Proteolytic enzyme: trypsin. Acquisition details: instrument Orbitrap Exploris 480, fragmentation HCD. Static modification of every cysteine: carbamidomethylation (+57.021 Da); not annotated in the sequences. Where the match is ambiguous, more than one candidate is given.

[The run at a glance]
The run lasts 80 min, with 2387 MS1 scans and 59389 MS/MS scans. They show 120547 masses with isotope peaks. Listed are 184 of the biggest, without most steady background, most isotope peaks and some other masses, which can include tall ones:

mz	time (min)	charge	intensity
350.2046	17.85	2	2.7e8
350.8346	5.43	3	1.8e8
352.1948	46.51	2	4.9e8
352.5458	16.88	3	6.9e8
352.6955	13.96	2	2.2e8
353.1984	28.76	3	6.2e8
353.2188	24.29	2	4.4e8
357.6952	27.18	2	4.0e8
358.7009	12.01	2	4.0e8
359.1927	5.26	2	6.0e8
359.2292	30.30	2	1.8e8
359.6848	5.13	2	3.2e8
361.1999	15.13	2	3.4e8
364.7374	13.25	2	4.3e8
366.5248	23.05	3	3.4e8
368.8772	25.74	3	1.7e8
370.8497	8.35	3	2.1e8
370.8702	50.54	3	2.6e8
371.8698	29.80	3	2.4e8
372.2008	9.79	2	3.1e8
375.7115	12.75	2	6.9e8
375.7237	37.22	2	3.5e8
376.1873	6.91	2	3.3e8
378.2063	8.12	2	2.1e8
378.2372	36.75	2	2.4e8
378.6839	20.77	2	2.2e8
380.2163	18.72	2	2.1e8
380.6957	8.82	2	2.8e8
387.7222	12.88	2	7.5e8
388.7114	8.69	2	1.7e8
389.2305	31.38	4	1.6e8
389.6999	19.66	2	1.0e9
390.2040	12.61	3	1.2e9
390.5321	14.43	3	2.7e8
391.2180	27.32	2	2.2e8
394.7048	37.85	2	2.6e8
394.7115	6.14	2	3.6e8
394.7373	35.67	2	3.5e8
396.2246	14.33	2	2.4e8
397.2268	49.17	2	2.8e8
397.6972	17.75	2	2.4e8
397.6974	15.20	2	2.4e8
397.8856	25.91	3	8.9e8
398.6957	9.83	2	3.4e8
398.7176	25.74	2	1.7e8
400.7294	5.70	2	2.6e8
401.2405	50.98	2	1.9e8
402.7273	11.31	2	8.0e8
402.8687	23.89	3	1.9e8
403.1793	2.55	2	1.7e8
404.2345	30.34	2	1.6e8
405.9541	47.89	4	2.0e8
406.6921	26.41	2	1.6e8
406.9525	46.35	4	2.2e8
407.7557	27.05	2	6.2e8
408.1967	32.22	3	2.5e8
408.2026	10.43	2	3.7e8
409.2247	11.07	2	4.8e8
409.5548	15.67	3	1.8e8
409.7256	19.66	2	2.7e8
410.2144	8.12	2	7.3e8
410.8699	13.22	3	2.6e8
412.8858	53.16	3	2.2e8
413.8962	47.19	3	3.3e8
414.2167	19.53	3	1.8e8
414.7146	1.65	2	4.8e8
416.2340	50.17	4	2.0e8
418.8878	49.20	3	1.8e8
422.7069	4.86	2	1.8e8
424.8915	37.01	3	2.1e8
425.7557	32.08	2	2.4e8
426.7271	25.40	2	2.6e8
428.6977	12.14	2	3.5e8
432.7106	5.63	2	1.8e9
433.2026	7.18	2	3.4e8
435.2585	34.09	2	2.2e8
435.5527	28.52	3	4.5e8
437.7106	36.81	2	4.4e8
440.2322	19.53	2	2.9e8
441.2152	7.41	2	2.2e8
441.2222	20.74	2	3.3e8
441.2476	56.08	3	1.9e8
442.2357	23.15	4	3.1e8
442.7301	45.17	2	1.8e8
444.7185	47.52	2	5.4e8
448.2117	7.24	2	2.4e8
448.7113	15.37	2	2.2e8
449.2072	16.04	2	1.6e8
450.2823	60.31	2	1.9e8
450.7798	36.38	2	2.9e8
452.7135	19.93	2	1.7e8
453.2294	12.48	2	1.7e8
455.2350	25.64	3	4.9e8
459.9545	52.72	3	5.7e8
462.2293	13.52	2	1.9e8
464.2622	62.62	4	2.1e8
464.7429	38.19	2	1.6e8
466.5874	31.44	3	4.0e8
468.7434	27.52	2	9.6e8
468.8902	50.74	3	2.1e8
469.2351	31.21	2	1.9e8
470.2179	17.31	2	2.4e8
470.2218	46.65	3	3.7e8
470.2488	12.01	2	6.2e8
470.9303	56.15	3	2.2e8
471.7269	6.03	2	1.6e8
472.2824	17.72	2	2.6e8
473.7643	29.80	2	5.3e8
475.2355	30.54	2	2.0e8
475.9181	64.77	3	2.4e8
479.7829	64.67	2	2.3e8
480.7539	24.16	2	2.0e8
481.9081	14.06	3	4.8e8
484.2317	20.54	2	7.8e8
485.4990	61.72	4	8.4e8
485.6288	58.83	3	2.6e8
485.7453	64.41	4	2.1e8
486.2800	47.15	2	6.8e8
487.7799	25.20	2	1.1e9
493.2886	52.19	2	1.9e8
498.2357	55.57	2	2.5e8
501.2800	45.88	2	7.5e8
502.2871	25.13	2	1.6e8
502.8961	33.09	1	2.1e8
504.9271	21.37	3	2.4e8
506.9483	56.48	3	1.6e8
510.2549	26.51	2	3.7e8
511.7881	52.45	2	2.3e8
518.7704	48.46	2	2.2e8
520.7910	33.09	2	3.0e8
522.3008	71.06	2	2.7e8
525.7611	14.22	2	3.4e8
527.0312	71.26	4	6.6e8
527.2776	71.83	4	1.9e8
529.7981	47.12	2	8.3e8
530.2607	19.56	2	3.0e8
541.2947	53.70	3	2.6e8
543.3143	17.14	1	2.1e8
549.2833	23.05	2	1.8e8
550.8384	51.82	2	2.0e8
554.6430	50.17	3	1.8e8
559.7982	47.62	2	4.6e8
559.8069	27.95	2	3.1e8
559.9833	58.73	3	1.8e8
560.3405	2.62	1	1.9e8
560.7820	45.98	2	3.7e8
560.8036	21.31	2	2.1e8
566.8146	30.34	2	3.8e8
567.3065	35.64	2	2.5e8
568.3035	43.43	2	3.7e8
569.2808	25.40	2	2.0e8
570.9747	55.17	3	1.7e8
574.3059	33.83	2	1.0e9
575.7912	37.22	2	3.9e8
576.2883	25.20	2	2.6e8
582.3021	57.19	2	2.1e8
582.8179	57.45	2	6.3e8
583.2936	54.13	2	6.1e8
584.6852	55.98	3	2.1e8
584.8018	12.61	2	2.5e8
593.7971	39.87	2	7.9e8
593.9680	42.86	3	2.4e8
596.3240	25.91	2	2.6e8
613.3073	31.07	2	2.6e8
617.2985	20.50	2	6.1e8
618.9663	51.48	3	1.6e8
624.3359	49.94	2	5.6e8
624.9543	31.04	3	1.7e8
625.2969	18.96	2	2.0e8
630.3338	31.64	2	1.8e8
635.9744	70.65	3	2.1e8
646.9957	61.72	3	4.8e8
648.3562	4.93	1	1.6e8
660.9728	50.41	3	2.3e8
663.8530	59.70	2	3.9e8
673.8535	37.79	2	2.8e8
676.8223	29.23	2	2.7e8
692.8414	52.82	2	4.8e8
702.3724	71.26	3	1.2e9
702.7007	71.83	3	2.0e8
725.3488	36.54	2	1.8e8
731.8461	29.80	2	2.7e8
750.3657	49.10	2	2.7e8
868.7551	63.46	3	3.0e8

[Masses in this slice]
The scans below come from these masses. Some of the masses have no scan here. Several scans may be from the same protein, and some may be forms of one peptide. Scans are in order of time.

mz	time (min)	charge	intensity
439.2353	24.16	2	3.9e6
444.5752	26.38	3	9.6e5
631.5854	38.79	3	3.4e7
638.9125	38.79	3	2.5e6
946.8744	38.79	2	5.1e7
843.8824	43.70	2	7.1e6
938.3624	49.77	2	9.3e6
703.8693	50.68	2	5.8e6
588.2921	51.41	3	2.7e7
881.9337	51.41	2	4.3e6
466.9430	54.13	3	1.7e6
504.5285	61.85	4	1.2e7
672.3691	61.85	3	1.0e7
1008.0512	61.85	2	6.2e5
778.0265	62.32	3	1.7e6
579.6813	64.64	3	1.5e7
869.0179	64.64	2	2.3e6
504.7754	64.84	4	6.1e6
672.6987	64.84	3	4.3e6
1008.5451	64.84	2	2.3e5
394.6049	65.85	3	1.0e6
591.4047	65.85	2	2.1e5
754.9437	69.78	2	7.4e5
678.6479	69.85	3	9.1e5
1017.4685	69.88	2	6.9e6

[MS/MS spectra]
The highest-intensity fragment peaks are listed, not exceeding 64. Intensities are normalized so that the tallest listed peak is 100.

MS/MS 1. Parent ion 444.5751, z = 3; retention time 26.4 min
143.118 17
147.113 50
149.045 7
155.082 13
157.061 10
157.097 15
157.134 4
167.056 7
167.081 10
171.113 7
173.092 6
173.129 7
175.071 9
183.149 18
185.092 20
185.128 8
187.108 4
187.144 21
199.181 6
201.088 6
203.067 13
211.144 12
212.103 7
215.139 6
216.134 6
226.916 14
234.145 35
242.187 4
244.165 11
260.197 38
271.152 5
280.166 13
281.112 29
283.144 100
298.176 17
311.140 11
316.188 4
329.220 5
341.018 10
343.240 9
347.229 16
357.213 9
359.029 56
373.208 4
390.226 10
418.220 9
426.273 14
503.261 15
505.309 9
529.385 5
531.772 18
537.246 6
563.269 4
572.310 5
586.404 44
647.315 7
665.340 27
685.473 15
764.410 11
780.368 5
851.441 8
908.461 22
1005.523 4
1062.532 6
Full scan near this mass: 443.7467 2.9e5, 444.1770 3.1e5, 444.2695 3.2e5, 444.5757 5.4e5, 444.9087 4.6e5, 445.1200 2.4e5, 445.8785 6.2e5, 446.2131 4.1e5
Hits:
1. VGIGPGSVCTTRK - confident
What each peak is: y1 = 147.113 | b2 = 157.097 | internal-GPG = 212.103 | a3 = 242.187 | y9++ = 503.261 | y4 = 505.309 | y10++ = 531.772 | y5 = 665.340 | y6 = 764.410 | y7 = 851.441 | y8 = 908.461 | y9 = 1005.523 | y10 = 1062.532

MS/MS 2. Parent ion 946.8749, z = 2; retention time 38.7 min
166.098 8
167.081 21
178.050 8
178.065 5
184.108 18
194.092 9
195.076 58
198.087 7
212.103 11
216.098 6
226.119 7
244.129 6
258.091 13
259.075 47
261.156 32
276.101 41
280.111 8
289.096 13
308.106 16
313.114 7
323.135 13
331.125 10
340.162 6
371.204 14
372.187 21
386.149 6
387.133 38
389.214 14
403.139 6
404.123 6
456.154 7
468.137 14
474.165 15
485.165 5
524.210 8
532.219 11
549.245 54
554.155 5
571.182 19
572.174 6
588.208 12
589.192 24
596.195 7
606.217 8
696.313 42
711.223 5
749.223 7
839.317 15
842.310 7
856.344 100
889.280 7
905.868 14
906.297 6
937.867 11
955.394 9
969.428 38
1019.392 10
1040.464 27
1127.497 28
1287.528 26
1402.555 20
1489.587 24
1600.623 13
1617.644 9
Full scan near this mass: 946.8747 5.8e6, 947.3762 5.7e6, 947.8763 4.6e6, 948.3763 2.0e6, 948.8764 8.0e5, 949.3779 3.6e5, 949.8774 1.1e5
Hits:
1. QM[Oxidation]QSDCSAICFCQNK - confident
What each peak is: internal-QS-H2O = 198.087 | b2-CH4SO = 212.103 | internal-QS = 216.098 | y2-NH3 = 244.129 | b2-H2O = 258.091 | b2-NH3 = 259.075 | y2 = 261.156 | b2 = 276.101 | internal-CF-CO = 280.111 | internal-CQ = 289.096 | internal-CF = 308.106 | internal-QSD-H2O = 313.114 | internal-QSD = 331.125 | b3-CH4SO = 340.162 | y3-H2O = 371.204 | y3-NH3 = 372.187 | b3-H2O = 386.149 | b3-NH3 = 387.133 | y3 = 389.214 | internal-CQN = 403.139 | internal-CFC = 468.137 | b4-NH3 = 474.165 | y4-NH3 = 532.219 | y4 = 549.245 | b5-H2O = 588.208 | b5-NH3 = 589.192 | internal-CFCQ = 596.195 | b5 = 606.217 | y5 = 696.313 | b6-NH3 = 749.223 | y6-NH3 = 839.317 | y6 = 856.344 | p-H2O++ = 937.867 | y7 = 969.428 | b9-H2O = 1019.392 | y8 = 1040.464 | y9 = 1127.497 | y10 = 1287.528 | y11 = 1402.555 | y12 = 1489.587 | y13-NH3 = 1600.623 | y13 = 1617.644

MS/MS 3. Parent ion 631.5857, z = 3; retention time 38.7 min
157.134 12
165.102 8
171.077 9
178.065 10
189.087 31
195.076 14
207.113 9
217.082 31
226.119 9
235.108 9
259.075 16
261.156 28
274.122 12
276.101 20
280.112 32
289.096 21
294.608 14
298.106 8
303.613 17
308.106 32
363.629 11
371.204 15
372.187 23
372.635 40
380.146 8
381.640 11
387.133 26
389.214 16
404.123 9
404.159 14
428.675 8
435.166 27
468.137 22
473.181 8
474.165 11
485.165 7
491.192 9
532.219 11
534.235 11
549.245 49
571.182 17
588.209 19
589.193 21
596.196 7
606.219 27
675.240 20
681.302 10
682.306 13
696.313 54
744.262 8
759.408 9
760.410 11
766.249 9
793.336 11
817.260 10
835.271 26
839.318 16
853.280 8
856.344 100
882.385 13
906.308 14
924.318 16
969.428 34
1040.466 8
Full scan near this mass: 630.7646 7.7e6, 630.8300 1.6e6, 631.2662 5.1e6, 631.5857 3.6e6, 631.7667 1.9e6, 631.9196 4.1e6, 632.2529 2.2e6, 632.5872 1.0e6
The same neutral mass as scan 2, at another charge and at about the same time. Shared peaks include scan 2's b5, y2, y3, y4, y5, y6, y7 and y8.
Hits:
1. QM[Oxidation]QSDCSAICFCQNK - confident
What each peak is: b2-NH3 = 259.075 | y2 = 261.156 | internal-IC = 274.122 | b2 = 276.101 | internal-CF-CO = 280.112 | internal-CQ = 289.096 | internal-CF = 308.106 | y3-H2O = 371.204 | y3-NH3 = 372.187 | b3-NH3 = 387.133 | y3 = 389.214 | b3 = 404.159 | y6++ = 428.675 | internal-CFC = 468.137 | b4-H2O = 473.181 | b4-NH3 = 474.165 | b4 = 491.192 | y4-NH3 = 532.219 | y4 = 549.245 | b5-H2O = 588.209 | b5-NH3 = 589.193 | internal-CFCQ = 596.196 | b5 = 606.219 | y5 = 696.313 | b6 = 766.249 | b7-H2O = 835.271 | y6-NH3 = 839.318 | b7 = 853.280 | y6 = 856.344 | b8-H2O = 906.308 | b8 = 924.318 | y7 = 969.428 | y8 = 1040.466

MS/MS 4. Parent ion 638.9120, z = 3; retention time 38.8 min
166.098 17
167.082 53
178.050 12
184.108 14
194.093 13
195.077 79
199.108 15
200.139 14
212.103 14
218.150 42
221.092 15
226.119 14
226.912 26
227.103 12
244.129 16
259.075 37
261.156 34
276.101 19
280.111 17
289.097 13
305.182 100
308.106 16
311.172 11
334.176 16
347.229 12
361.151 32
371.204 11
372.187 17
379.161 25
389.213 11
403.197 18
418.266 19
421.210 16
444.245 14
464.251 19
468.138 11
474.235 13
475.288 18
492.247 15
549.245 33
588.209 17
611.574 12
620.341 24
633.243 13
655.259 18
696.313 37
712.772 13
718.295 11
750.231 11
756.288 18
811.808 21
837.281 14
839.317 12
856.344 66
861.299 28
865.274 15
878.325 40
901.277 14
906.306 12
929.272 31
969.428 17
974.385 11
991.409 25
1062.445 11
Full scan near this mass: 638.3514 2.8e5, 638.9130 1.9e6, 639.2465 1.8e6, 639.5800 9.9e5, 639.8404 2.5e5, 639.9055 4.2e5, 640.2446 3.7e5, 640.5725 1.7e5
Hits: no confident match

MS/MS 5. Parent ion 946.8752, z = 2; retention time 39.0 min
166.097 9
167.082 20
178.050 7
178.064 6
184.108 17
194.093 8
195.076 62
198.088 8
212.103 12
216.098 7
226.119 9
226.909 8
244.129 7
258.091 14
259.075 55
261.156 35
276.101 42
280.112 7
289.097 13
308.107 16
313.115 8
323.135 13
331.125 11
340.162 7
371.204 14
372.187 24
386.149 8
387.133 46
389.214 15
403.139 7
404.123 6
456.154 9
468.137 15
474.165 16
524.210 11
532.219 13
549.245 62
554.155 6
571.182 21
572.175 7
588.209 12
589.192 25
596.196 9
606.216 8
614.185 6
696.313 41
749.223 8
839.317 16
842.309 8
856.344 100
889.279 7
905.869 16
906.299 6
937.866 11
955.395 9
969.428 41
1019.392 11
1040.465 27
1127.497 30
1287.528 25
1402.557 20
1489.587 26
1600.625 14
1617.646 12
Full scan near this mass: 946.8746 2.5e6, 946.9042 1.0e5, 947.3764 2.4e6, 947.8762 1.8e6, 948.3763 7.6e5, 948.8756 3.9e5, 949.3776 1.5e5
Same neutral mass as scan 3, in a different charge state and at about the same time. Shared peaks include scan 3's b5, y2, y3, y4, y5, y6, y7 and y8.
Hits:
1. QM[Oxidation]QSDCSAICFCQNK - confident
What each peak is: internal-QS-H2O = 198.088 | b2-CH4SO = 212.103 | internal-QS = 216.098 | y2-NH3 = 244.129 | b2-H2O = 258.091 | b2-NH3 = 259.075 | y2 = 261.156 | b2 = 276.101 | internal-CF-CO = 280.112 | internal-CQ = 289.097 | internal-CF = 308.107 | internal-QSD-H2O = 313.115 | internal-QSD = 331.125 | b3-CH4SO = 340.162 | y3-H2O = 371.204 | y3-NH3 = 372.187 | b3-H2O = 386.149 | b3-NH3 = 387.133 | y3 = 389.214 | internal-CQN = 403.139 | internal-CFC = 468.137 | b4-NH3 = 474.165 | y4-NH3 = 532.219 | y4 = 549.245 | b5-H2O = 588.209 | b5-NH3 = 589.192 | internal-CFCQ = 596.196 | b5 = 606.216 | y5 = 696.313 | b6-NH3 = 749.223 | y6-NH3 = 839.317 | y6 = 856.344 | p-H2O++ = 937.866 | y7 = 969.428 | b9-H2O = 1019.392 | y8 = 1040.465 | y9 = 1127.497 | y10 = 1287.528 | y11 = 1402.557 | y12 = 1489.587 | y13-NH3 = 1600.625 | y13 = 1617.646

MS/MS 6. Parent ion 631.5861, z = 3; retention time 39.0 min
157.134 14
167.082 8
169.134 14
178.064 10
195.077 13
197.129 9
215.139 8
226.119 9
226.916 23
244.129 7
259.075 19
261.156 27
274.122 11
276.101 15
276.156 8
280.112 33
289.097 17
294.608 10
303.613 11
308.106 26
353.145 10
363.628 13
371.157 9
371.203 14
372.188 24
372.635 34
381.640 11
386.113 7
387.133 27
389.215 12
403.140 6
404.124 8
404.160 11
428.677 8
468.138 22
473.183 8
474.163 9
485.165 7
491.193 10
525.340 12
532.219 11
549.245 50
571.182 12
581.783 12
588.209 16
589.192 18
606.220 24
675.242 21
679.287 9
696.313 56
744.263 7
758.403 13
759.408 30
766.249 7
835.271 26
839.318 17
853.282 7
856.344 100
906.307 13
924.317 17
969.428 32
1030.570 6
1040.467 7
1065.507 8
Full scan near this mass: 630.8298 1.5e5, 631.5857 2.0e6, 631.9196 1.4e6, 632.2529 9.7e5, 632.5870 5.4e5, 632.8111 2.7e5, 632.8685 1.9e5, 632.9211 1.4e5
The same neutral mass as scan 5, in a different charge state and at about the same time. Recurring here: scan 5's b5, y2, y3, y4, y5, y6, y7 and y8.
Hits:
1. QM[Oxidation]QSDCSAICFCQNK - confident
What each peak is: y2-NH3 = 244.129 | b2-NH3 = 259.075 | y2 = 261.156 | internal-IC = 274.122 | b2 = 276.101 | internal-CF-CO = 280.112 | internal-CQ = 289.097 | internal-CF = 308.106 | y3-H2O = 371.203 | y3-NH3 = 372.188 | b3-NH3 = 387.133 | y3 = 389.215 | internal-CQN = 403.140 | b3 = 404.160 | y6++ = 428.677 | internal-CFC = 468.138 | b4-H2O = 473.183 | b4-NH3 = 474.163 | b4 = 491.193 | y4-NH3 = 532.219 | y4 = 549.245 | b5-H2O = 588.209 | b5-NH3 = 589.192 | b5 = 606.220 | y5-NH3 = 679.287 | y5 = 696.313 | b6 = 766.249 | b7-H2O = 835.271 | y6-NH3 = 839.318 | b7 = 853.282 | y6 = 856.344 | b8-H2O = 906.307 | b8 = 924.317 | y7 = 969.428 | y8 = 1040.467

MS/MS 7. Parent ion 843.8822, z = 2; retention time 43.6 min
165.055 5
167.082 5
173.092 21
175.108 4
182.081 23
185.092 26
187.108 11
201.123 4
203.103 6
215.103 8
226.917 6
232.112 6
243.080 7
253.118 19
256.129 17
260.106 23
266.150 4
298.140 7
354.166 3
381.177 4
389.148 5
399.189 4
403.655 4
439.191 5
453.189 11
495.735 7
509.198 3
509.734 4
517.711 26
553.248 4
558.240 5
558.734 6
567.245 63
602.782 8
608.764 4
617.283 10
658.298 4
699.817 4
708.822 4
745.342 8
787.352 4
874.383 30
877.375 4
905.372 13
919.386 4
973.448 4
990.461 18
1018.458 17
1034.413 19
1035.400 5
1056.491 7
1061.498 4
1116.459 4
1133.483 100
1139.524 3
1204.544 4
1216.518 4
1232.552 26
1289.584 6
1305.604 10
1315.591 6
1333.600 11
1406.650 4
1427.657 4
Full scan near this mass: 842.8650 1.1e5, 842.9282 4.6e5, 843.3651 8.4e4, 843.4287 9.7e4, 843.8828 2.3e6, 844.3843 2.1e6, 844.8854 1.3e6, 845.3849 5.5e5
Hits:
1. VCSNRQCIDVTTAY - confident
What each peak is: internal-TA = 173.092 | internal-TT-CO = 175.108 | y1 = 182.081 | internal-TT-H2O = 185.092 | internal-DV-CO = 187.108 | internal-VT = 201.123 | internal-TT = 203.103 | internal-DV = 215.103 | a2 = 232.112 | y2 = 253.118 | b2 = 260.106 | y3 = 354.166 | internal-CID = 389.148 | b7++ = 453.189 | b8++ = 509.734 | b9-H2O++ = 558.240 | b9-NH3++ = 558.734 | b9++ = 567.245 | b5 = 617.283 | b11-H2O++ = 658.298 | b12-H2O++ = 708.822 | b6 = 745.342 | a7 = 877.375 | b7 = 905.372 | a8 = 990.461 | b8 = 1018.458 | b9-NH3 = 1116.459 | b9 = 1133.483 | b10 = 1232.552 | a11 = 1305.604 | b11-H2O = 1315.591 | b11 = 1333.600 | y12 = 1427.657

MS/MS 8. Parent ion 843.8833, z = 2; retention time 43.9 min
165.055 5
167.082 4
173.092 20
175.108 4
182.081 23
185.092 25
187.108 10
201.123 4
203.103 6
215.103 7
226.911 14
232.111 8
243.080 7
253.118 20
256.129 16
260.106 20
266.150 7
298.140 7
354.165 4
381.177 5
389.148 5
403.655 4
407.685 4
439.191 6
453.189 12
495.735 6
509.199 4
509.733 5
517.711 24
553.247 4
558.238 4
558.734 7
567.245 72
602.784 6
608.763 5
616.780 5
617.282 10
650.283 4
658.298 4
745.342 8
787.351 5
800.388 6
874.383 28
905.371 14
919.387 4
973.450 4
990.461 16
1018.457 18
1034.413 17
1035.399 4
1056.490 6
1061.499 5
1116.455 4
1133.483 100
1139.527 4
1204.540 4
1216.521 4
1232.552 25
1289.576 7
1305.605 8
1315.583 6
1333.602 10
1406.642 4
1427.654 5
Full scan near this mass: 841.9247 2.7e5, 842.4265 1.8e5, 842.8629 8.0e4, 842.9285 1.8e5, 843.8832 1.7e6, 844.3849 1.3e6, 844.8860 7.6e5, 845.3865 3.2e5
Same precursor as scan 7 and at about the same time. Shared peaks include scan 7's b9, b9++, b10, b11, y1, y2, y3 and y12.
Hits:
1. VCSNRQCIDVTTAY - confident
What each peak is: internal-TA = 173.092 | internal-TT-CO = 175.108 | y1 = 182.081 | internal-TT-H2O = 185.092 | internal-DV-CO = 187.108 | internal-VT = 201.123 | internal-TT = 203.103 | internal-DV = 215.103 | a2 = 232.111 | y2 = 253.118 | b2 = 260.106 | y3 = 354.165 | internal-CID = 389.148 | b7++ = 453.189 | b8++ = 509.733 | b9-H2O++ = 558.238 | b9-NH3++ = 558.734 | b9++ = 567.245 | b10++ = 616.780 | b5 = 617.282 | b11-H2O++ = 658.298 | b6 = 745.342 | b7 = 905.371 | a8 = 990.461 | b8 = 1018.457 | b9-NH3 = 1116.455 | b9 = 1133.483 | b10 = 1232.552 | a11 = 1305.605 | b11-H2O = 1315.583 | b11 = 1333.602 | y12 = 1427.654

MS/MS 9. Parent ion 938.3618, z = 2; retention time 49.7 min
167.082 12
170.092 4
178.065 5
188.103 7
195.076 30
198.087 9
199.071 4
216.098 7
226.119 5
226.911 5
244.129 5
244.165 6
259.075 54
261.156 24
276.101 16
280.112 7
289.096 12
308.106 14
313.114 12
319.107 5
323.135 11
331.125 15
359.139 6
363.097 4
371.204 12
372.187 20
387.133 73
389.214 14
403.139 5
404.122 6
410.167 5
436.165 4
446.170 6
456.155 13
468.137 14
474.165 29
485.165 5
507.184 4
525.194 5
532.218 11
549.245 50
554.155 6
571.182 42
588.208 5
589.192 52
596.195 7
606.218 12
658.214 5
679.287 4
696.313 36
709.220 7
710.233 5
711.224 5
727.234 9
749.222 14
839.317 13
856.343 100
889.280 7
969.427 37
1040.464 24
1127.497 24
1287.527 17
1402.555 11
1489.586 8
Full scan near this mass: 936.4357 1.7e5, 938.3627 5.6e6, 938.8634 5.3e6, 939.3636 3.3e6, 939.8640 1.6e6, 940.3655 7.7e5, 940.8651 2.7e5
Against scan 2, this peptide measures about 17.03 Da lighter. The peaks in common include that scan's y5, y6, y7, y8, y9, y10, y11 and y12. Moved by the same mass: scan 2's b2 to 259.075, b5 to 589.192.
Hits:
1. [Gln->pyro-Glu]-QM[Oxidation]QSDCSAICFCQNK - confident
What each peak is: internal-QS-CO = 188.103 | b2-CH4SO = 195.076 | internal-QS-H2O = 198.087 | internal-QS = 216.098 | y2-NH3 = 244.129 | b2 = 259.075 | y2 = 261.156 | internal-M[Oxidation]Q = 276.101 | internal-CF-CO = 280.112 | internal-CQ = 289.096 | internal-CF = 308.106 | internal-QSD-H2O = 313.114 | internal-CSA = 319.107 | b3-CH4SO = 323.135 | internal-QSD = 331.125 | a3 = 359.139 | internal-SDC = 363.097 | y3-H2O = 371.204 | y3-NH3 = 372.187 | b3 = 387.133 | y3 = 389.214 | internal-CQN = 403.139 | b4-CH4SO = 410.167 | internal-FCQ = 436.165 | a4 = 446.170 | b4-H2O = 456.155 | internal-CFC = 468.137 | b4 = 474.165 | b5-CH4SO = 525.194 | y4-NH3 = 532.218 | y4 = 549.245 | b5-H2O = 571.182 | b5 = 589.192 | internal-CFCQ = 596.195 | y5-NH3 = 679.287 | y5 = 696.313 | b6 = 749.222 | y6-NH3 = 839.317 | y6 = 856.343 | b8-H2O = 889.280 | y7 = 969.427 | y8 = 1040.464 | y9 = 1127.497 | y10 = 1287.527 | y11 = 1402.555 | y12 = 1489.586

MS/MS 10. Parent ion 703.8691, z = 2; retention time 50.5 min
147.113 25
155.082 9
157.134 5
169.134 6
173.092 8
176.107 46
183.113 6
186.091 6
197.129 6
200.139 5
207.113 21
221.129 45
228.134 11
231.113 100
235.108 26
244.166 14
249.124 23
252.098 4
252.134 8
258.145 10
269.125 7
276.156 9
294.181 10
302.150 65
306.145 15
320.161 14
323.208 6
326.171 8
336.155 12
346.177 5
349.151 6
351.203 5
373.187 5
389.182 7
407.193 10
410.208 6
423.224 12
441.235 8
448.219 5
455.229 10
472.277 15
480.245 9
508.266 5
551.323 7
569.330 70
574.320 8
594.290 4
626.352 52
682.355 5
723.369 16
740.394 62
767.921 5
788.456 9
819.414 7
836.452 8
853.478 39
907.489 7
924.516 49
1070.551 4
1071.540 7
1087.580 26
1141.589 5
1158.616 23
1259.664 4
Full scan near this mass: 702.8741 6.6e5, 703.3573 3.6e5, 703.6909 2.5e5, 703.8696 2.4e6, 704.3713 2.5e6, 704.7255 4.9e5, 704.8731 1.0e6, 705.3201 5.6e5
Hits:
1. FTAYAINGPPVEK - confident
What each peak is: y1 = 147.113 | internal-GP = 155.082 | internal-PV-CO = 169.134 | internal-TA = 173.092 | internal-PV = 197.129 | internal-IN-CO = 200.139 | internal-AY-CO = 207.113 | a2 = 221.129 | internal-IN = 228.134 | b2-H2O = 231.113 | internal-AY = 235.108 | b2 = 249.124 | internal-GPP = 252.134 | y2-H2O = 258.145 | internal-NGP = 269.125 | y2 = 276.156 | internal-PPV = 294.181 | b3-H2O = 302.150 | internal-AYA = 306.145 | b3 = 320.161 | internal-PVE = 326.171 | internal-TAY = 336.155 | internal-GPPV = 351.203 | internal-TAYA = 407.193 | internal-PPVE = 423.224 | y4 = 472.277 | y5-H2O = 551.323 | y5 = 569.330 | y6 = 626.352 | y7-NH3 = 723.369 | y7 = 740.394 | y8-NH3 = 836.452 | y8 = 853.478 | y9-NH3 = 907.489 | y9 = 924.516 | y10-NH3 = 1070.551 | y10 = 1087.580 | y11-NH3 = 1141.589 | y11 = 1158.616 | y12 = 1259.664

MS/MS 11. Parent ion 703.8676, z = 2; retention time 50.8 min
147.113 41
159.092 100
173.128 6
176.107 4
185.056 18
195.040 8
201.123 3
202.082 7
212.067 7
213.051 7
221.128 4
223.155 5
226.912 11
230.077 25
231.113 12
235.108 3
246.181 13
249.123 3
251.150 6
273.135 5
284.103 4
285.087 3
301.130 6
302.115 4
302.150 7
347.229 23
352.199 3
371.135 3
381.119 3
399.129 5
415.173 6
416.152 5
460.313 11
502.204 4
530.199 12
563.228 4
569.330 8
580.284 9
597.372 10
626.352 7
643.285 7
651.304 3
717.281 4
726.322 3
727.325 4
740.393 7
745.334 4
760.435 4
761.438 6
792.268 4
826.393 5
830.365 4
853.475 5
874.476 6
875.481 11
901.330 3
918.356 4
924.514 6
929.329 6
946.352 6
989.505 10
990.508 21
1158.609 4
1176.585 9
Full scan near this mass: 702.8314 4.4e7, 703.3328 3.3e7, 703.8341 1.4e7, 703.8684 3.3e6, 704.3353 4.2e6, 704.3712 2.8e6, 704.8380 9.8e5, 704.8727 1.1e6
Same precursor as scan 10 and at about the same time. Shared peaks include that scan's b2, y1, y5, y6, y7, y8, y9 and y11.
Hits:
1. FTAYAINGPPVEK - confident
What each peak is: y1 = 147.113 | a2 = 221.128 | b2-H2O = 231.113 | b2 = 249.123 | b3-H2O = 302.150 | y5 = 569.330 | y6 = 626.352 | y7 = 740.393 | y8 = 853.475 | y9 = 924.514 | y11 = 1158.609
Likely also present: DNWDNYHITVK, 2+, precursor 702.83. Ions: b2 = 230.077 | y2 = 246.181 | y3 = 347.229 | y4 = 460.313 | y5 = 597.372 | y6 = 760.435 | y7 = 874.476 | y8 = 989.505

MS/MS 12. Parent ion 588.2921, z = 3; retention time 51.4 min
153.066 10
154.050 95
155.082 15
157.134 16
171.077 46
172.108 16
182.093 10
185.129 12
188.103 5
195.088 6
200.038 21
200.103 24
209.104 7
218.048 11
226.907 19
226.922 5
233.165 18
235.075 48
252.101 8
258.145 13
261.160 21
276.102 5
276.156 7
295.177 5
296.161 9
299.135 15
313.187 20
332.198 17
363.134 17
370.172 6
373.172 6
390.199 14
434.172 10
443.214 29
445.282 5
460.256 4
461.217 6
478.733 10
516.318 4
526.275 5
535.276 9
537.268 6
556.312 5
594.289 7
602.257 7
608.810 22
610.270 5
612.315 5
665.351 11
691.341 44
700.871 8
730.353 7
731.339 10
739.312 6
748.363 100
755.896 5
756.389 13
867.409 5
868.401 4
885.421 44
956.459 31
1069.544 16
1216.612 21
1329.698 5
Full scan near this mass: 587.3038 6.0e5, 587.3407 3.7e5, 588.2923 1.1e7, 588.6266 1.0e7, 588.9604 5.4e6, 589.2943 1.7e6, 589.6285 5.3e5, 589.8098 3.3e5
Hits:
1. SM[Oxidation]QAIFLAHGPGFNEK - confident
What each peak is: internal-GP = 155.082 | internal-AI-CO = 157.134 | b2-CH4SO = 171.077 | internal-QA-CO = 172.108 | internal-AI = 185.129 | internal-HG = 195.088 | internal-QA = 200.103 | internal-AH = 209.104 | internal-IF-CO = 233.165 | b2 = 235.075 | y2-H2O = 258.145 | internal-IF = 261.160 | internal-M[Oxidation]Q = 276.102 | y2 = 276.156 | b3-CH4SO = 299.135 | internal-QAI = 313.187 | internal-AIF = 332.198 | b3 = 363.134 | b4-CH4SO = 370.172 | y3-NH3 = 373.172 | y3 = 390.199 | b4 = 434.172 | y8++ = 443.214 | internal-AIFL = 445.282 | internal-QAIF = 460.256 | y9++ = 478.733 | y10-H2O++ = 526.275 | y10++ = 535.276 | y4 = 537.268 | y5 = 594.289 | y11++ = 608.810 | y12++ = 665.351 | y6 = 691.341 | y13++ = 700.871 | y7-H2O = 730.353 | y7-NH3 = 731.339 | y7 = 748.363 | y14-H2O++ = 755.896 | y14-NH3++ = 756.389 | y8-H2O = 867.409 | y8-NH3 = 868.401 | y8 = 885.421 | y9 = 956.459 | y10 = 1069.544 | y11 = 1216.612 | y12 = 1329.698

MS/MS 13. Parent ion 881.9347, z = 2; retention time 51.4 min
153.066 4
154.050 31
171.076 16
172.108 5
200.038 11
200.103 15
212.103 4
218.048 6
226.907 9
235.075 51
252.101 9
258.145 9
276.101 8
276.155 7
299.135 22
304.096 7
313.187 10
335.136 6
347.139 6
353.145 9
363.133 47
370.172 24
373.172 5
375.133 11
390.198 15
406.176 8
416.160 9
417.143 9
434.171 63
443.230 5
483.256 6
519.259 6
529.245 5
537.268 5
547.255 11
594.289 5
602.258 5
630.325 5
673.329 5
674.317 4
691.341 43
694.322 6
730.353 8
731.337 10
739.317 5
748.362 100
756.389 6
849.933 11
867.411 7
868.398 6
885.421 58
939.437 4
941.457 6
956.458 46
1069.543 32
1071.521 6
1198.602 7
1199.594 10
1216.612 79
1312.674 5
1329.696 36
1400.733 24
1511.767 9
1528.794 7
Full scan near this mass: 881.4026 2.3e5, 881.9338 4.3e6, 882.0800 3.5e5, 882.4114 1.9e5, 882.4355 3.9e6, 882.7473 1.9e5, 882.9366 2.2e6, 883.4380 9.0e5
The same neutral mass as scan 12, at another charge and at about the same time. The peaks in common include scan 12's y5, y6, y7, y8, y9, y10, y11 and y12.
Hits:
1. SM[Oxidation]QAIFLAHGPGFNEK - confident
What each peak is: b2-CH4SO = 171.076 | internal-QA-CO = 172.108 | internal-QA = 200.103 | internal-GPG = 212.103 | b2 = 235.075 | y2-H2O = 258.145 | internal-M[Oxidation]Q = 276.101 | y2 = 276.155 | b3-CH4SO = 299.135 | internal-QAI = 313.187 | a3 = 335.136 | internal-M[Oxidation]QA = 347.139 | b3 = 363.133 | b4-CH4SO = 370.172 | y3-NH3 = 373.172 | y3 = 390.198 | a4 = 406.176 | b4-H2O = 416.160 | b4-NH3 = 417.143 | b4 = 434.171 | b5-CH4SO = 483.256 | y4-H2O = 519.259 | b5-H2O = 529.245 | y4 = 537.268 | b5 = 547.255 | y5 = 594.289 | b6-CH4SO = 630.325 | y6-H2O = 673.329 | y6-NH3 = 674.317 | y6 = 691.341 | b6 = 694.322 | y7-H2O = 730.353 | y7-NH3 = 731.337 | y7 = 748.362 | y14-NH3++ = 756.389 | p-CH4SO++ = 849.933 | y8-H2O = 867.411 | y8-NH3 = 868.398 | y8 = 885.421 | y9-NH3 = 939.437 | y9 = 956.458 | y10 = 1069.543 | y11-H2O = 1198.602 | y11-NH3 = 1199.594 | y11 = 1216.612 | y12-NH3 = 1312.674 | y12 = 1329.696 | y13 = 1400.733 | y14-NH3 = 1511.767 | y14 = 1528.794

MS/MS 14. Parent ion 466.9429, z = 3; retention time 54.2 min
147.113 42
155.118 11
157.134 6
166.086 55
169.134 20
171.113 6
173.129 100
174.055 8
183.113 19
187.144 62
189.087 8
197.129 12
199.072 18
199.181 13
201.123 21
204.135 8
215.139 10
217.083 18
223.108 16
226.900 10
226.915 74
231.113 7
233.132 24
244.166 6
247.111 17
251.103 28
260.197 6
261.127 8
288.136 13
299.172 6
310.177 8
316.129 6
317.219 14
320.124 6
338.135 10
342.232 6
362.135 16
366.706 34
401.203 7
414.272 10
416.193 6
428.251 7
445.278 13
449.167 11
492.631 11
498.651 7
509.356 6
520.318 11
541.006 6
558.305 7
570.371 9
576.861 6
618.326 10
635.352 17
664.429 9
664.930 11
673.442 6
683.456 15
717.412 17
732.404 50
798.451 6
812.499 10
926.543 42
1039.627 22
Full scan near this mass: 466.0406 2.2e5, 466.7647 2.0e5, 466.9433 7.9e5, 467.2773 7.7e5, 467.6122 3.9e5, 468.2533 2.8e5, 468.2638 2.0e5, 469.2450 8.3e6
Hits:
1. VM[Oxidation]ILNELRPGLK - confident
What each peak is: y1 = 147.113 | b2-CH4SO = 183.113 | b2 = 247.111 | y2 = 260.197 | y3 = 317.219 | y6++ = 342.232 | y4 = 414.272 | y9++ = 520.318 | y5 = 570.371 | y10++ = 576.861 | y6 = 683.456 | y7 = 812.499 | y8 = 926.543 | y9 = 1039.627

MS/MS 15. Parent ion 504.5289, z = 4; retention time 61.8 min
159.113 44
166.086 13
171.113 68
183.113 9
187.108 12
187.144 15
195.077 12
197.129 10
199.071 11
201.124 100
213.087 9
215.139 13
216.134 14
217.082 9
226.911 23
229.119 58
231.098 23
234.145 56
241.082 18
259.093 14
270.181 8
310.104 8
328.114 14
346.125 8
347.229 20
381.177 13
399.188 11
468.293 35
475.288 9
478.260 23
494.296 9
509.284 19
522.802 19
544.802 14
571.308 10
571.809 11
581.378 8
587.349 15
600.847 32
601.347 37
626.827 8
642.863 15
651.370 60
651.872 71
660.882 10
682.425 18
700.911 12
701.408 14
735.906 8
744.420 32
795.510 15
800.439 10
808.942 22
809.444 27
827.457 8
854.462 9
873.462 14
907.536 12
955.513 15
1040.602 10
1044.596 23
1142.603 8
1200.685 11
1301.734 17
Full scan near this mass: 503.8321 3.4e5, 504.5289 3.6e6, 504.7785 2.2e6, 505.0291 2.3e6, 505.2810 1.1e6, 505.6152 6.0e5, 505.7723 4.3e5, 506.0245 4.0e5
Hits:
1. GIVEESVTGVHRLYQLSK - confident
What each peak is: b2 = 171.113 | y2-H2O = 216.134 | y2 = 234.145 | b3 = 270.181 | internal-EES-H2O = 328.114 | internal-EES = 346.125 | y3 = 347.229 | y4 = 475.288 | y8++ = 522.802 | y10++ = 600.847 | y10++ isotope = 601.347 | y11-NH3++ = 642.863 | y11++ = 651.370 | y11++ isotope = 651.872 | y12++ = 700.911 | y12++ isotope = 701.408 | y13-NH3++ = 735.906 | y13++ = 744.420 | y14++ = 808.942 | y14++ isotope = 809.444 | y15++ = 873.462 | y7 = 907.536 | y8 = 1044.596 | y10 = 1200.685 | y11 = 1301.734

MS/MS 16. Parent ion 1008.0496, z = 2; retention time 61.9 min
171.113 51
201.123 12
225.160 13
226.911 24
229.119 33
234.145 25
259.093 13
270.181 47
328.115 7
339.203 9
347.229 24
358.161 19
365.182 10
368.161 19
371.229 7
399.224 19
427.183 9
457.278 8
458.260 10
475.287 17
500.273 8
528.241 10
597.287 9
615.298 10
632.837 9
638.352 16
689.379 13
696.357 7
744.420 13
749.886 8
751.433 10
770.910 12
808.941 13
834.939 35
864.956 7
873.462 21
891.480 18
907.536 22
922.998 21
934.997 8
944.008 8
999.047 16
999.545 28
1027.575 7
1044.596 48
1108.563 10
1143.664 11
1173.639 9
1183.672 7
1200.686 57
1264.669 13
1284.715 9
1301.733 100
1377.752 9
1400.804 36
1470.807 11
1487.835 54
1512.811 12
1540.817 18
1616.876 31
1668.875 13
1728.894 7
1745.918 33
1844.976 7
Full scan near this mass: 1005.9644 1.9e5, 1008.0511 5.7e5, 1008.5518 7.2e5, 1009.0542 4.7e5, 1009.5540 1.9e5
The same neutral mass as scan 15, in a different charge state and at about the same time. Shared peaks include that scan's y4, y7, y8, y10, y11, y13++, y14++ and y15++.
Hits:
1. GIVEESVTGVHRLYQLSK - confident
What each peak is: b2 = 171.113 | internal-VT = 201.123 | internal-VE = 229.119 | y2 = 234.145 | internal-EE = 259.093 | b3 = 270.181 | y3 = 347.229 | internal-VEE = 358.161 | a4 = 371.229 | b4 = 399.224 | y4-H2O = 457.278 | y4-NH3 = 458.260 | y4 = 475.287 | b6-H2O = 597.287 | b6 = 615.298 | b12++ = 632.837 | y5 = 638.352 | b13++ = 689.379 | b7-H2O = 696.357 | y13++ = 744.420 | y6 = 751.433 | b14++ = 770.910 | y14++ = 808.941 | b15++ = 834.939 | y15-NH3++ = 864.956 | y15++ = 873.462 | b16++ = 891.480 | y7 = 907.536 | y16++ = 922.998 | b17++ = 934.997 | p-H2O++ = 999.047 | p-NH3++ = 999.545 | y8-NH3 = 1027.575 | y8 = 1044.596 | b11 = 1108.563 | y9 = 1143.664 | y10 = 1200.686 | b12 = 1264.669 | y11-NH3 = 1284.715 | y11 = 1301.733 | b13 = 1377.752 | y12 = 1400.804 | y13-NH3 = 1470.807 | y13 = 1487.835 | a14 = 1512.811 | b14 = 1540.817 | y14 = 1616.876 | b15 = 1668.875 | y15-NH3 = 1728.894 | y15 = 1745.918 | y16 = 1844.976

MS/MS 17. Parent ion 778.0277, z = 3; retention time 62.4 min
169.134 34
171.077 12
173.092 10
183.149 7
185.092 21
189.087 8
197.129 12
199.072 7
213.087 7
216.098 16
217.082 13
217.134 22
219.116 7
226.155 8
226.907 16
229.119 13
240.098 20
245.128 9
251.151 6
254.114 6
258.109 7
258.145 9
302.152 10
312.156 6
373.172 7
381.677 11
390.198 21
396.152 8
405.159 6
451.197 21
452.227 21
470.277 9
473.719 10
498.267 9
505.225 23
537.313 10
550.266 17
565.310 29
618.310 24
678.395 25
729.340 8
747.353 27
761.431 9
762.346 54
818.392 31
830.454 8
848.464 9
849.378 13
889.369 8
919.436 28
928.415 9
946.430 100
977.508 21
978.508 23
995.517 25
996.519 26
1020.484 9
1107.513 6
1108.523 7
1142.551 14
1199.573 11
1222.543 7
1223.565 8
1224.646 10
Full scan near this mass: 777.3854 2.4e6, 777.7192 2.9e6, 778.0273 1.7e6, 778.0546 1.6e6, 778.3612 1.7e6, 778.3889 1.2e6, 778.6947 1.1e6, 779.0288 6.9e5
Hits:
1. EQSSPLSCPFGPVPSPDVSGCK - fairly confident
What each peak is: b2-H2O = 240.098 | b2 = 258.109 | internal-PFG = 302.152 | internal-PDV = 312.156 | y7++ = 381.677 | internal-CPF = 405.159 | y4 = 451.197 | y9++ = 473.719 | y5 = 550.266 | b7 = 729.340 | y7 = 762.346 | y8 = 849.378 | b8 = 889.369 | y9-H2O = 928.415 | y9 = 946.430 | y11 = 1142.551 | y12 = 1199.573

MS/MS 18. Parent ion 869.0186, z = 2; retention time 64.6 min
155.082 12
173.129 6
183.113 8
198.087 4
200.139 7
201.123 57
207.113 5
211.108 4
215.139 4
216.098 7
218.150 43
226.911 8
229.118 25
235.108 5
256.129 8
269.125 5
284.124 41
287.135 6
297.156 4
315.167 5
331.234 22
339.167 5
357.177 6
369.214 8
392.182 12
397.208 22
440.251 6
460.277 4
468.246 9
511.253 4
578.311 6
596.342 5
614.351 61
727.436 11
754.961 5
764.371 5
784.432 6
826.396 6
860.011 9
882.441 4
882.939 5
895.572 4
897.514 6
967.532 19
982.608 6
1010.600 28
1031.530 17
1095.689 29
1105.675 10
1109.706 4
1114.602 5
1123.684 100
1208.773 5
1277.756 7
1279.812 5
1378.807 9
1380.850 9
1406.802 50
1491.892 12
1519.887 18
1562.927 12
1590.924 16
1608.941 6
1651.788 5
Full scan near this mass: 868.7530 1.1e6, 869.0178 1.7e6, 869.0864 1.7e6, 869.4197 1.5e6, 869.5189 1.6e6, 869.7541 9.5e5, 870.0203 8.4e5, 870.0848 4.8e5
Hits:
1. EVQTAVRLLLPGELAK - confident
What each peak is: internal-PG = 155.082 | y2-H2O = 200.139 | a2 = 201.123 | b2-H2O = 211.108 | y2 = 218.150 | b2 = 229.118 | internal-PGE = 284.124 | y3 = 331.234 | b3-H2O = 339.167 | b3 = 357.177 | internal-LPGE = 397.208 | y4 = 460.277 | internal-PGELA = 468.246 | b5-H2O = 511.253 | y6-H2O = 596.342 | y6 = 614.351 | y7 = 727.436 | y14++ = 754.961 | b7 = 784.432 | p-H2O++ = 860.011 | b8 = 897.514 | a9 = 982.608 | b9 = 1010.600 | a10 = 1095.689 | b10-H2O = 1105.675 | y10 = 1109.706 | b10 = 1123.684 | y11 = 1208.773 | b12 = 1277.756 | y12 = 1279.812 | a13 = 1378.807 | y13 = 1380.850 | b13 = 1406.802 | y14-NH3 = 1491.892 | b14 = 1519.887 | a15 = 1562.927 | b15 = 1590.924

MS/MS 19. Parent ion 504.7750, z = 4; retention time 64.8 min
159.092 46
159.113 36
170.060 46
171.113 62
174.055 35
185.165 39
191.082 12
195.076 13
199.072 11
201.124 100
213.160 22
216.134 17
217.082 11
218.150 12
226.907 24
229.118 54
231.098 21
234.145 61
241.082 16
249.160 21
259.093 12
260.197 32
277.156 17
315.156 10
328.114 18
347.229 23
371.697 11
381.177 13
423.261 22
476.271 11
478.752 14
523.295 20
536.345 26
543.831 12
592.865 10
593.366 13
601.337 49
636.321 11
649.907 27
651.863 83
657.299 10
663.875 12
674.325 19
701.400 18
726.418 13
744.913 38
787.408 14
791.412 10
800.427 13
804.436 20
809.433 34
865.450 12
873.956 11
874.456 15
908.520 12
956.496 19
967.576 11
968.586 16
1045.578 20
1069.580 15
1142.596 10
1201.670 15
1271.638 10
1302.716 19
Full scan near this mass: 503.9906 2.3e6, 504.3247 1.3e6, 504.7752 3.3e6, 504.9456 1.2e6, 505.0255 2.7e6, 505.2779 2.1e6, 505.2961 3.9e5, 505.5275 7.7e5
Against scan 15, this peptide measures about 0.98 Da heavier. The peaks in common include that scan's b2, y2 and y3. Shifted by that mass, divided by the ion's charge: that scan's y4 to 476.271, y7 to 908.520, y8 to 1045.578, y8++ to 523.295, y10 to 1201.670.
Hits:
1. GIVEESVTGVHRLYQ[Deamidated]LSK - confident
What each peak is: b2 = 171.113 | y2-H2O = 216.134 | y2 = 234.145 | y3 = 347.229 | y4 = 476.271 | y8++ = 523.295 | y10++ = 601.337 | y11++ = 651.863 | y12++ = 701.400 | y13++ = 744.913 | y14-H2O++ = 800.427 | y14++ = 809.433 | y15-NH3++ = 865.450 | y15++ = 873.956 | y15++ isotope = 874.456 | y7 = 908.520 | y8 = 1045.578 | y10 = 1201.670 | y11 = 1302.716

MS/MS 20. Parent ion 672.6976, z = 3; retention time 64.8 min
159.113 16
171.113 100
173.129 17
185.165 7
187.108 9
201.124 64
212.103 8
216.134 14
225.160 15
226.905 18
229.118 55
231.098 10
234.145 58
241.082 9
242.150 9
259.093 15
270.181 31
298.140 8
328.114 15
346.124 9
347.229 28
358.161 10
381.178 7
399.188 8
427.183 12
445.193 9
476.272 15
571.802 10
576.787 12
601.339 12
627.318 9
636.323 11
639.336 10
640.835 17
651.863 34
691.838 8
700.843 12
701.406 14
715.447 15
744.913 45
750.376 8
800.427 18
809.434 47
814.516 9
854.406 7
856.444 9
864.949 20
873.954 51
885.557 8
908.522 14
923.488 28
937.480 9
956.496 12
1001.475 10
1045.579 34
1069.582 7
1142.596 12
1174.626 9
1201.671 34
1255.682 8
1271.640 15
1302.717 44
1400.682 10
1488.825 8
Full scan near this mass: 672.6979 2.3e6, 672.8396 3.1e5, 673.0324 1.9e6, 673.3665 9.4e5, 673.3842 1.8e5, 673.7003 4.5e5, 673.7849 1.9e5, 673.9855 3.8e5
Same neutral mass as scan 19, at another charge and at about the same time. Recurring here: scan 19's y8, y10, y10++, y11, y11++, y13++, y14++ and y15++.
Hits:
1. GIVEESVTGVHRLYQ[Deamidated]LSK - confident
What each peak is: internal-SV-CO = 159.113 | b2 = 171.113 | internal-VT-CO = 173.129 | internal-SV = 187.108 | internal-VT = 201.124 | y2-H2O = 216.134 | internal-VE = 229.118 | internal-EE-CO = 231.098 | y2 = 234.145 | internal-EE-H2O = 241.082 | internal-EE = 259.093 | b3 = 270.181 | internal-EES-H2O = 328.114 | internal-EES = 346.124 | y3 = 347.229 | internal-VEE = 358.161 | internal-VEES = 445.193 | y4 = 476.272 | y10++ = 601.339 | y5 = 639.336 | y11++ = 651.863 | y13++ = 744.913 | y14-H2O++ = 800.427 | y14++ = 809.434 | y15-H2O++ = 864.949 | y15++ = 873.954 | y7 = 908.522 | y16++ = 923.488 | y8 = 1045.579 | y10 = 1201.671 | y11 = 1302.717 | y13 = 1488.825

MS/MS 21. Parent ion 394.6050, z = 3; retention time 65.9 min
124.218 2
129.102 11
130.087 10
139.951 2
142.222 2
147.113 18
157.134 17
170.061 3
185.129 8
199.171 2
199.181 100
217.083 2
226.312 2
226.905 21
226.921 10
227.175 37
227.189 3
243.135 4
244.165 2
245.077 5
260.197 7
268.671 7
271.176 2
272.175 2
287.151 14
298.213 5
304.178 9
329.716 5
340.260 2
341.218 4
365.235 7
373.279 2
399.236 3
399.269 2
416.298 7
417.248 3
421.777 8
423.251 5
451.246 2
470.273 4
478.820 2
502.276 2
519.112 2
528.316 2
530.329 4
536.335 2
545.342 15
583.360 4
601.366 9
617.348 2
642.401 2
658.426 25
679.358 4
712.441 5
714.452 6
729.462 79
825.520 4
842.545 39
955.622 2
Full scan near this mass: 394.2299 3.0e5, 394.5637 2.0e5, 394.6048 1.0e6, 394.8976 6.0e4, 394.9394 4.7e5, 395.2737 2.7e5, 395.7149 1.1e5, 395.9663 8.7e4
Hits:
1. LLILALERLK - confident
What each peak is: y1-H2O = 129.102 | y1-NH3 = 130.087 | y1 = 147.113 | internal-LA-CO = 157.134 | internal-LA = 185.129 | a2 = 199.181 | b2 = 227.175 | internal-LE = 243.135 | y2 = 260.197 | internal-ILA = 298.213 | y5++ = 329.716 | b3 = 340.260 | y6++ = 365.235 | internal-LER = 399.236 | y3-NH3 = 399.269 | y3 = 416.298 | y7++ = 421.777 | internal-ALER = 470.273 | y4-NH3 = 528.316 | y4 = 545.342 | y5 = 658.426 | y6-NH3 = 712.441 | y6 = 729.462 | y7-NH3 = 825.520 | y7 = 842.545 | y8 = 955.622

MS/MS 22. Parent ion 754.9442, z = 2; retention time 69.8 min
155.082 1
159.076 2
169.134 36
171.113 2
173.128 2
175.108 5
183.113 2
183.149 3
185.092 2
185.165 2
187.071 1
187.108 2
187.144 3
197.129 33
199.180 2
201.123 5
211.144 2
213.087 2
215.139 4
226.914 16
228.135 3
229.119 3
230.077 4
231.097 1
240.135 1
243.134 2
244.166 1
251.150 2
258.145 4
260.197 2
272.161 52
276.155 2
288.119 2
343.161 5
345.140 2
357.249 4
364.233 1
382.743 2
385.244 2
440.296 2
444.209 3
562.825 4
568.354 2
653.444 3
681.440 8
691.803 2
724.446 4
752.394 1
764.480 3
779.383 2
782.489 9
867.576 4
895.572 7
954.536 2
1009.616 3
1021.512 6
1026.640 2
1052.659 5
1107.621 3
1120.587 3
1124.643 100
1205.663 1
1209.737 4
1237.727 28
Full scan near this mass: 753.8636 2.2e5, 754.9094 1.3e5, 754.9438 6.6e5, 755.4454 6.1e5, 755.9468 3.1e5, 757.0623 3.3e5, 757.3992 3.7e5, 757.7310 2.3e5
Hits:
1. GILRQITLNDLPVG - confident
What each peak is: internal-PV-CO = 169.134 | b2 = 171.113 | y2 = 175.108 | internal-LP-CO = 183.149 | internal-IT-CO = 187.144 | internal-PV = 197.129 | internal-DL-CO = 201.123 | internal-LP = 211.144 | internal-IT = 215.139 | internal-LN = 228.135 | internal-DL = 229.119 | internal-ND = 230.077 | y3 = 272.161 | internal-LND = 343.161 | b7-H2O++ = 382.743 | y4 = 385.244 | b4 = 440.296 | internal-TLND = 444.209 | b10++ = 562.825 | b5 = 568.354 | a6 = 653.444 | b6 = 681.440 | b7-H2O = 764.480 | b7 = 782.489 | a8 = 867.576 | b8 = 895.572 | b9 = 1009.616 | b10-NH3 = 1107.621 | b10 = 1124.643 | a11 = 1209.737 | b11 = 1237.727

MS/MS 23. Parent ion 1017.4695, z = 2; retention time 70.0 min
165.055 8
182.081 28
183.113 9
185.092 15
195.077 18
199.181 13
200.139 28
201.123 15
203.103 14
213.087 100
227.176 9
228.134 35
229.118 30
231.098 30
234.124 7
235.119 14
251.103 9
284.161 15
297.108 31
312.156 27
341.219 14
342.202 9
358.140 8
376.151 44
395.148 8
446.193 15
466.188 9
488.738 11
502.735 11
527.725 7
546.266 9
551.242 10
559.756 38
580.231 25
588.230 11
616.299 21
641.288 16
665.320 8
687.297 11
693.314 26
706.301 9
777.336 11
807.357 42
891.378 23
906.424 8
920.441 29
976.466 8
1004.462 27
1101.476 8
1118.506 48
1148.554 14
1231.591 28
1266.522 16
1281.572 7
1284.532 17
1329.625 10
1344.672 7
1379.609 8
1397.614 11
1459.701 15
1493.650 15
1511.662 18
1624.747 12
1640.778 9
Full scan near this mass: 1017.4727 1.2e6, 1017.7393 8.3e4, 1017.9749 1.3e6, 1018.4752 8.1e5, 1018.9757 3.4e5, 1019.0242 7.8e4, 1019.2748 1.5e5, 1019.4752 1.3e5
Hits:
1. ETYPDVPHCANINLLDY - fairly confident
What each peak is: y1 = 182.081 | a2 = 203.103 | b2-H2O = 213.087 | b2 = 231.098 | y2 = 297.108 | internal-PDV = 312.156 | internal-INL = 341.219 | internal-LLD = 342.202 | b3-H2O = 376.151 | internal-PHC = 395.148 | internal-PHCA = 466.188 | internal-PDVPH = 546.266 | internal-PHCAN = 580.231 | b5-H2O = 588.230 | y11++ = 665.320 | b6-H2O = 687.297 | internal-PHCANI = 693.314 | internal-PDVPHC = 706.301 | b11-H2O = 1266.522 | b11 = 1284.532 | y11 = 1329.625 | b12-H2O = 1379.609 | b12 = 1397.614 | b13-H2O = 1493.650 | b13 = 1511.662 | b14 = 1624.747 | y14 = 1640.778

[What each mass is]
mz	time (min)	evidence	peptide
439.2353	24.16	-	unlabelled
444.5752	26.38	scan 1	VGIGPGSVCTTRK
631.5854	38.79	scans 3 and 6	QM[Oxidation]QSDCSAICFCQNK
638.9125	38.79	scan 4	unlabelled
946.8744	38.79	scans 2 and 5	QM[Oxidation]QSDCSAICFCQNK
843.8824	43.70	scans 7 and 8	VCSNRQCIDVTTAY
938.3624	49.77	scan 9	[Gln->pyro-Glu]-QM[Oxidation]QSDCSAICFCQNK
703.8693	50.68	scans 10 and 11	FTAYAINGPPVEK
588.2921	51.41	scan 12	SM[Oxidation]QAIFLAHGPGFNEK
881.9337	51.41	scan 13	SM[Oxidation]QAIFLAHGPGFNEK
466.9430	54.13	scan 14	VM[Oxidation]ILNELRPGLK
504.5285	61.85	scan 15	GIVEESVTGVHRLYQLSK
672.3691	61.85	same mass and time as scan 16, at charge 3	GIVEESVTGVHRLYQLSK
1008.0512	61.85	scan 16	GIVEESVTGVHRLYQLSK
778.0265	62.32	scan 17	EQSSPLSCPFGPVPSPDVSGCK
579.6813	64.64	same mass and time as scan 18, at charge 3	EVQTAVRLLLPGELAK
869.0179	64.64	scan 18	EVQTAVRLLLPGELAK
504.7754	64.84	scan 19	GIVEESVTGVHRLYQ[Deamidated]LSK
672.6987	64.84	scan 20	GIVEESVTGVHRLYQ[Deamidated]LSK
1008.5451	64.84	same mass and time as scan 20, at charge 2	GIVEESVTGVHRLYQ[Deamidated]LSK
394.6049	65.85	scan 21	LLILALERLK
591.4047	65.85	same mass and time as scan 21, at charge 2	LLILALERLK
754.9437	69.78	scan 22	GILRQITLNDLPVG
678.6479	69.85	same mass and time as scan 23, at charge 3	ETYPDVPHCANINLLDY
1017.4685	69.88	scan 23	ETYPDVPHCANINLLDY